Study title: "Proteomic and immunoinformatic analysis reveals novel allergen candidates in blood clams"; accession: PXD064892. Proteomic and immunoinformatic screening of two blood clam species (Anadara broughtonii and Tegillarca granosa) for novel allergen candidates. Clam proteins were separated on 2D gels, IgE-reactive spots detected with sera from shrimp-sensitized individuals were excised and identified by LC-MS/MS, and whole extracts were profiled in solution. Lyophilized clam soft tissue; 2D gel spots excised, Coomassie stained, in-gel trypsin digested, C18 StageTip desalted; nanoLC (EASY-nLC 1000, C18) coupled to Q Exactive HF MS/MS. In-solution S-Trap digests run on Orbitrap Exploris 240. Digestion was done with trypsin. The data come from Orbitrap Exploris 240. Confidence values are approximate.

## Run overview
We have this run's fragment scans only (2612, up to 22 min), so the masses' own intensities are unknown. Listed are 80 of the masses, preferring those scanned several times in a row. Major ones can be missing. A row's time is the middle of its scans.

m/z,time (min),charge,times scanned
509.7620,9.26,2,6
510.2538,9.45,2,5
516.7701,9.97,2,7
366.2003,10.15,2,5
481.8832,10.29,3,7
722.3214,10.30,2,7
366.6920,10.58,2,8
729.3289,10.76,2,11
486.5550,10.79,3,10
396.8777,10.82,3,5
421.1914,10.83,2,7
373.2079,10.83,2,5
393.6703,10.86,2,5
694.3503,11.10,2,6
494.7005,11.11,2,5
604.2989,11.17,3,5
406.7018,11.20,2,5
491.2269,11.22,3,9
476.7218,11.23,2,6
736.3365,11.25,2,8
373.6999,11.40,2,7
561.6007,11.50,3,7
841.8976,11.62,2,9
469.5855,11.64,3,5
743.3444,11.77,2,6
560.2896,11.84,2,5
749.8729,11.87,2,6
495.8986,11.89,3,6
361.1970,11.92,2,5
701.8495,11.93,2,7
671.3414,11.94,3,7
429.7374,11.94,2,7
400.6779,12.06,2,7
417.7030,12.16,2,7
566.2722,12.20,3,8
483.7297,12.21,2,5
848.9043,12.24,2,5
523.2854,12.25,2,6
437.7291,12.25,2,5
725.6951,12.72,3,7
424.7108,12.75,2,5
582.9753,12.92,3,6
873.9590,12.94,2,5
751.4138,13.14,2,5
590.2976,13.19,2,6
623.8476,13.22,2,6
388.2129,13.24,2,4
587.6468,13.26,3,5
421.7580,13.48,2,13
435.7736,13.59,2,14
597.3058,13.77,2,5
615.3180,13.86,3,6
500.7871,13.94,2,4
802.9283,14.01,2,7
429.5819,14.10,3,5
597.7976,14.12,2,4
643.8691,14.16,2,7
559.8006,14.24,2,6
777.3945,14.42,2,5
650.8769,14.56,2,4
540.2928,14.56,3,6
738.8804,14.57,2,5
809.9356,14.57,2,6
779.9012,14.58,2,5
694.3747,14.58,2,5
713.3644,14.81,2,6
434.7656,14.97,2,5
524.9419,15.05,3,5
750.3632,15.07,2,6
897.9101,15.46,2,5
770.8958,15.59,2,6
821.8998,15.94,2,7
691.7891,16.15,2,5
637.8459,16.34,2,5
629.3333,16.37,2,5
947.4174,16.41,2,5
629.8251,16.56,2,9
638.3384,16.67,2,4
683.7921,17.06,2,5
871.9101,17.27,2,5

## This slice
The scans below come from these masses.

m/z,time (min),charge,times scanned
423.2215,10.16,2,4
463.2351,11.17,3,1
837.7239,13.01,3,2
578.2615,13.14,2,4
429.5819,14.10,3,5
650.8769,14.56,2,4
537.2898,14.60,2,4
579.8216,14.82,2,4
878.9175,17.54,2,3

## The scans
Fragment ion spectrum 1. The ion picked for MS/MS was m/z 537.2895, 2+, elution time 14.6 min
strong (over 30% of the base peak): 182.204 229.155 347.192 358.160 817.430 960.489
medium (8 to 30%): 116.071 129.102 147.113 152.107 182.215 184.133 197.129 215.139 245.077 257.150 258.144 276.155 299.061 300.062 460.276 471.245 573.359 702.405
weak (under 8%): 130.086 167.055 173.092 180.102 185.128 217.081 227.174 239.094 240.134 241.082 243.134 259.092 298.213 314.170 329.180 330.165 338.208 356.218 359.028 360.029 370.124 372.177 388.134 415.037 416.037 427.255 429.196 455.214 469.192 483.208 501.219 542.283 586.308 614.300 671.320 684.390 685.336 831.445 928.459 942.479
Best hit: LE(me)DELLAEK (confidence 0.90)
Ion assignments:
mz,ion
229.16,a2
817.43,y7
347.19,y3
358.16,int DEL
960.49,y8
460.28,y4
245.08,int DE
276.16,y2
702.41,y6
257.15,b2
471.25,int DELL
147.11,y1
258.14,y2-H2O
573.36,y5
129.10,y1-H2O
215.14,int EL-CO
130.09,y1-NH3
259.09,int E(me)D
372.18,b3
388.13,int E(me)DE
483.21,b4-H2O
314.17,int LAE
501.22,b4
243.13,int EL
614.30,b5
241.08,int E(me)D-H2O
298.21,int LLA
942.48,y8-H2O
338.21,int ELL-H2O
427.26,int ELLA
227.17,int LL
370.12,int E(me)DE-H2O
330.17,y3-NH3
185.13,int LA
217.08,int DE-CO
684.39,y6-H2O
586.31,a5
356.22,int ELL
329.18,y3-H2O

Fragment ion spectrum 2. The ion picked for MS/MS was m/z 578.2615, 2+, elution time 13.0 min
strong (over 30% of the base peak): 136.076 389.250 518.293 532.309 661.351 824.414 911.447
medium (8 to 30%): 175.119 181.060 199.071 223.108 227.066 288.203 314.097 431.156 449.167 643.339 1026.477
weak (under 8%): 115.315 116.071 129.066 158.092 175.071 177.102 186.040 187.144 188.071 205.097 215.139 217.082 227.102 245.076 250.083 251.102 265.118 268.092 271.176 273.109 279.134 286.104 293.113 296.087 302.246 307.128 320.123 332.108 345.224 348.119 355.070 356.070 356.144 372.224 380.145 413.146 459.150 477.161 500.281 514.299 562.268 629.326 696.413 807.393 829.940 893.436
Best hit: EDSYEE(me)TIR (confidence 0.45) / EDSYE(me)ETIR (confidence 0.45)
The doubt is over which residue is modified.
Ion assignments, taking the likeliest candidate:
mz,ion
661.35,y5
136.08,immonium Y
824.41,y6
532.31,y4
389.25,y3
911.45,y7
175.12,y1
223.11,int SY-CO
643.34,y5-H2O
227.07,b2-H2O
314.10,b3-H2O
288.20,y2
1026.48,y8
245.08,b2
217.08,a2
477.16,b4-H2O
271.18,y2-NH3
293.11,int YE
158.09,y1-NH3
514.30,y4-H2O
265.12,int YE-CO
187.14,int TI-CO
251.10,int SY
273.11,int EE(me)
807.39,y6-NH3
372.22,y3-NH3
380.15,int SYE
215.14,int TI
893.44,y7-H2O
332.11,b3

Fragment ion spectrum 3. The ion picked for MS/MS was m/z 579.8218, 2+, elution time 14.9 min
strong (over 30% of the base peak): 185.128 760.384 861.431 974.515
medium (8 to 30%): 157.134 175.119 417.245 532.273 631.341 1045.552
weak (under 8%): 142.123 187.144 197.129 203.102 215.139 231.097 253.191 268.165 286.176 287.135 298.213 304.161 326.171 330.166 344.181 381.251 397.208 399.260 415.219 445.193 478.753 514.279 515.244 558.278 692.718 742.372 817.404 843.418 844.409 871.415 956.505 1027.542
Best hit: LAITEVDLER (confidence 0.99)
Ion assignments:
mz,ion
861.43,y7
760.38,y6
974.52,y8
185.13,b2
631.34,y5
157.13,a2
417.25,y3
1045.55,y9
532.27,y4
175.12,y1
215.14,int IT
187.14,int IT-CO
231.10,int TE
298.21,b3
742.37,y6-H2O
197.13,int IT-H2O
326.17,int ITE-H2O
843.42,y7-H2O
304.16,y2
956.51,y8-H2O
478.75,y8-H2O++
203.10,int TE-CO
286.18,int AIT
268.17,int AIT-H2O
515.24,y4-NH3
344.18,int ITE
445.19,int TEVD
844.41,y7-NH3
415.22,int AITE
399.26,b4
330.17,int TEV
287.14,y2-NH3
1027.54,y9-H2O
381.25,b4-H2O
514.28,y9-H2O++

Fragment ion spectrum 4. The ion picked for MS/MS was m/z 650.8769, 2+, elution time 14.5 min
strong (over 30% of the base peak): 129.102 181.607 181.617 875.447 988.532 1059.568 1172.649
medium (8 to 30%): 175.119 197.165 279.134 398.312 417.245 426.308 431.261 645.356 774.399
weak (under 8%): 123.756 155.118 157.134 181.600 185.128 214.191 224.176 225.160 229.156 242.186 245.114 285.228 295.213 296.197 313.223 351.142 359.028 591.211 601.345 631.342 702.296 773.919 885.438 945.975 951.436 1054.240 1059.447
Best hit: none found

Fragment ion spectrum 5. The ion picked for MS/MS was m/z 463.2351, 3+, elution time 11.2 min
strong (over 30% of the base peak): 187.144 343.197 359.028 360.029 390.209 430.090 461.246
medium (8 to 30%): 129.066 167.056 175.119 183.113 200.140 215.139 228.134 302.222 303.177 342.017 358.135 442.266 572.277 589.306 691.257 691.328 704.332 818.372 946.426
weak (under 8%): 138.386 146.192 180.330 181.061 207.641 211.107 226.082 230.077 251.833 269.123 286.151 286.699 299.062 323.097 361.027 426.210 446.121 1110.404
Best hit: TLQVQNDQASQR (confidence 0.99)
Ion assignments:
mz,ion
187.14,a2
461.25,y4
390.21,y3
343.20,b3
589.31,y5
175.12,y1
572.28,y5-NH3
215.14,b2
818.37,y7
303.18,y2
200.14,int QV-CO
228.13,int QV
442.27,b4
704.33,y6
358.14,int QND
946.43,y8
286.15,y2-NH3
230.08,int ND

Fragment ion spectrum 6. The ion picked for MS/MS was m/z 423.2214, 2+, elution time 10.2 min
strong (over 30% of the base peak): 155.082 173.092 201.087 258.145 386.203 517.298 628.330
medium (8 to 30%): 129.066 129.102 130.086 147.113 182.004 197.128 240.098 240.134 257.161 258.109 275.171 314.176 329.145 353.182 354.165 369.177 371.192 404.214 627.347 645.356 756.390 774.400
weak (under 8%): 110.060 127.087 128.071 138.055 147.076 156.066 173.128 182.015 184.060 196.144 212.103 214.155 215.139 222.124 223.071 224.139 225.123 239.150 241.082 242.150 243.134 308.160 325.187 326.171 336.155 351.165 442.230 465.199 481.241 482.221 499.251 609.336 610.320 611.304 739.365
Best hit: AEQLEQK (confidence 0.99)
Ion assignments:
mz,ion
173.09,a2
628.33,y5-NH3
201.09,b2
386.20,y3-H2O
258.15,y2-NH3
517.30,y4
275.17,y2
645.36,y5
129.10,y1-H2O
627.35,y5-H2O
257.16,y2-H2O
147.11,y1
404.21,y3
240.10,int EQ-H2O
314.18,y5-H2O++
353.18,int EQL-H2O
371.19,int EQL
258.11,int EQ
130.09,y1-NH3
329.15,b3
774.40,y6
756.39,y6-H2O
225.12,int LE-H2O
214.16,int QL-CO
499.25,int QLEQ
242.15,int QL
243.13,int LE
215.14,int LE-CO
442.23,b4

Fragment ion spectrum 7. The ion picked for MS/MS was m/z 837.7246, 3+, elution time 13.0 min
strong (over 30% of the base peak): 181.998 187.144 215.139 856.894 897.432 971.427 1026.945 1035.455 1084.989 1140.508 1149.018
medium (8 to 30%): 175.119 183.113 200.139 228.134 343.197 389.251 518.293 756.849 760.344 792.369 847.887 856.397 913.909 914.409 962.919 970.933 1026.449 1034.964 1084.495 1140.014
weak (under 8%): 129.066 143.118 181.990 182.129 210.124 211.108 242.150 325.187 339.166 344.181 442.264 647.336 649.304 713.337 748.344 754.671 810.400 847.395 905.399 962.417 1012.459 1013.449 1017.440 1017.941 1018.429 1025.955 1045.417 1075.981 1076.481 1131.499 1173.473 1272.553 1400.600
Against scan 5, this peptide measures about 1123.47 Da heavier. Recurring here: that scan's b2, b3, b4 and y1.
Best hit: TLQVQN(deam)DQASQREDSYEETIR (confidence 0.65) / TLQVQNDQ(deam)ASQREDSYEETIR (confidence 0.20) / TLQVQ(deam)NDQASQREDSYEETIR (confidence 0.15)
The doubt is over which residue is modified.
Ion assignments, taking the likeliest candidate:
mz,ion
187.14,a2
1084.99,y18++
1035.46,y17++
971.43,y16++
856.89,y14++ M+1
1026.95,y17-NH3++
1149.02,y19++
215.14,b2
897.43,y7
1140.51,y19-NH3++
856.40,y14++
343.20,b3
914.41,y15++ M+1
913.91,y15++
1026.45,y17-H2O++
792.37,y13++
756.85,y12++
200.14,int QV-CO
175.12,y1
1140.01,y19-H2O++
518.29,y4
228.13,int QV
847.89,y14-NH3++
389.25,y3
962.92,y16-NH3++
1076.48,y18-NH3++
242.15,int LQ
962.42,y16-H2O++
442.26,b4
649.30,y10++
1012.46,y8
647.34,y5
344.18,int ETI
810.40,y6
1075.98,y18-H2O++
905.40,y15-NH3++
847.40,y14-H2O++
325.19,b3-H2O
748.34,y12-NH3++
713.34,y11++

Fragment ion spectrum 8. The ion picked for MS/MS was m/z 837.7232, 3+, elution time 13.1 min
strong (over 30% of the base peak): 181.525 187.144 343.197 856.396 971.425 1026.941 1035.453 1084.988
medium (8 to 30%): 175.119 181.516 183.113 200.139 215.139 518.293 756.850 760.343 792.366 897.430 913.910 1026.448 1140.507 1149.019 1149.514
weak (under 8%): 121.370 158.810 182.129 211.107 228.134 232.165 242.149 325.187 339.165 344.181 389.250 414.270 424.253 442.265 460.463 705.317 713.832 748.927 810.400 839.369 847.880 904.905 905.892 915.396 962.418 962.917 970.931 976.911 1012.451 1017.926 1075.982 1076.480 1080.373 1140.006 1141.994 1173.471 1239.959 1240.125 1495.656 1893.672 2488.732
Against scan 5, the neutral mass is about 1123.46 Da heavier. The peaks in common include that scan's b2, b3, b4 and y1.
Best hit: TLQVQN(deam)DQASQREDSYEETIR (confidence 0.90) / TLQVQ(deam)NDQASQREDSYEETIR (confidence 0.10)
The doubt is over which residue is modified.
Ion assignments, taking the likeliest candidate:
mz,ion
187.14,a2
1084.99,y18++
1035.45,y17++
971.43,y16++
1026.94,y17-NH3++
343.20,b3
856.40,y14++
1149.51,y19++ M+1
913.91,y15++
215.14,b2
897.43,y7
1140.51,y19-NH3++
1149.02,y19++
1026.45,y17-H2O++
792.37,y13++
175.12,y1
200.14,int QV-CO
756.85,y12++
518.29,y4
962.92,y16-NH3++
847.88,y14-NH3++
1140.01,y19-H2O++
389.25,y3
228.13,int QV
1076.48,y18-NH3++
1012.45,y8
242.15,int LQ
344.18,int ETI
442.27,b4
962.42,y16-H2O++
810.40,y6
904.91,y15-H2O++
1495.66,y12-NH3
424.25,b4-H2O
325.19,b3-H2O
1075.98,y18-H2O++
414.27,a4

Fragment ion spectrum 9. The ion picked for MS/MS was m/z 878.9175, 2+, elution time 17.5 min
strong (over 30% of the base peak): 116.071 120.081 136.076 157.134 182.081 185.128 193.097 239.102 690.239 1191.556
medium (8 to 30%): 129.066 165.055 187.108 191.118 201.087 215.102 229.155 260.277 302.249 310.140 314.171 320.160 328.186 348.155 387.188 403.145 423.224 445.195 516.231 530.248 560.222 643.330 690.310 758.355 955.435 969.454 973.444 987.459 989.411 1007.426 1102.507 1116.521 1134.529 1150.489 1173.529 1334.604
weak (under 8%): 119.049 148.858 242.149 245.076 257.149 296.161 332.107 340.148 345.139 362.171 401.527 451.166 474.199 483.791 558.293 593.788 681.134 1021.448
Best hit: AISDE(me)LDQTFAELAGY (confidence 0.70)
Ion assignments:
mz,ion
182.08,y1
239.10,y2
157.13,a2
136.08,immonium Y
185.13,b2
120.08,immonium F
310.14,y3
201.09,int AE
1334.60,b12
969.45,b9-H2O
129.07,int AG
314.17,int AEL
987.46,b9
348.16,int FAE
530.25,b5
229.16,int E(me)L-CO
387.19,b4
1116.52,b10-H2O
423.22,y4
758.36,b7
320.16,int TFA
1134.53,b10
643.33,b6
242.15,int LAG
296.16,int AEL-H2O
345.14,int DQT
257.15,int E(me)L

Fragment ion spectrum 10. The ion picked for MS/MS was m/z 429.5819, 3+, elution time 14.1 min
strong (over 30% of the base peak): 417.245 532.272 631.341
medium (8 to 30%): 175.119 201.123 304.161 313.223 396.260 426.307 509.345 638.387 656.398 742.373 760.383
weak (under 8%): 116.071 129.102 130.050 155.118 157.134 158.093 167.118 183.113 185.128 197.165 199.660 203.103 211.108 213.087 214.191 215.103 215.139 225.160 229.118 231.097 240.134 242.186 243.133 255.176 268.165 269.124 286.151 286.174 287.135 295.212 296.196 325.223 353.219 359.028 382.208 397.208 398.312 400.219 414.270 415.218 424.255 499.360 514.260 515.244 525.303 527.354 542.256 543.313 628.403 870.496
Compared with scan 3, the neutral mass is about 128.09 Da heavier. Recurring here: scan 3's y1, y2, y3, y4, y5 and y6. Shifted by that mass: scan 3's b2 to 313.22 (b3 here), b3 to 426.31 (b4 here), b4 to 527.35 (b5 here).
Best hit: KLAITEVDLER (confidence 0.99)
Ion assignments:
mz,ion
532.27,y4
417.25,y3
631.34,y5
175.12,y1
656.40,b6
304.16,y2
426.31,b4
509.35,b5-H2O
201.12,int EV-CO
313.22,b3
760.38,y6
742.37,y6-H2O
638.39,b6-H2O
398.31,a4
527.35,b5
287.14,y2-NH3
185.13,int LA
628.40,a6
231.10,int TE
229.12,int EV
515.24,y4-NH3
295.21,b3-H2O
415.22,int AITE
255.18,b5-H2O++
215.10,int VD
514.26,y4-H2O
158.09,y1-NH3
203.10,int TE-CO
213.09,int TE-H2O
870.50,b8
296.20,b3-NH3
157.13,int LA-CO
400.22,y3-NH3
225.16,b2-NH3
499.36,a5
243.13,int LE
214.19,a2
242.19,b2
215.14,int IT
268.17,int AIT-H2O
211.11,int EV-H2O
286.15,y2-H2O
286.17,int AIT

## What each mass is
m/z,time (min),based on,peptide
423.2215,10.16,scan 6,AEQLEQK
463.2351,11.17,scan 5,TLQVQNDQASQR
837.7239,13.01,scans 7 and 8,TLQVQN(deam)DQASQREDSYEETIR (site uncertain)
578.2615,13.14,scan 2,EDSYEE(me)TIR (site uncertain)
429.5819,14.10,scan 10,KLAITEVDLER
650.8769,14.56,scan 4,unlabelled
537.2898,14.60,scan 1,LE(me)DELLAEK
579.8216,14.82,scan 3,LAITEVDLER
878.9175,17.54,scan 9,AISDE(me)LDQTFAELAGY (uncertain)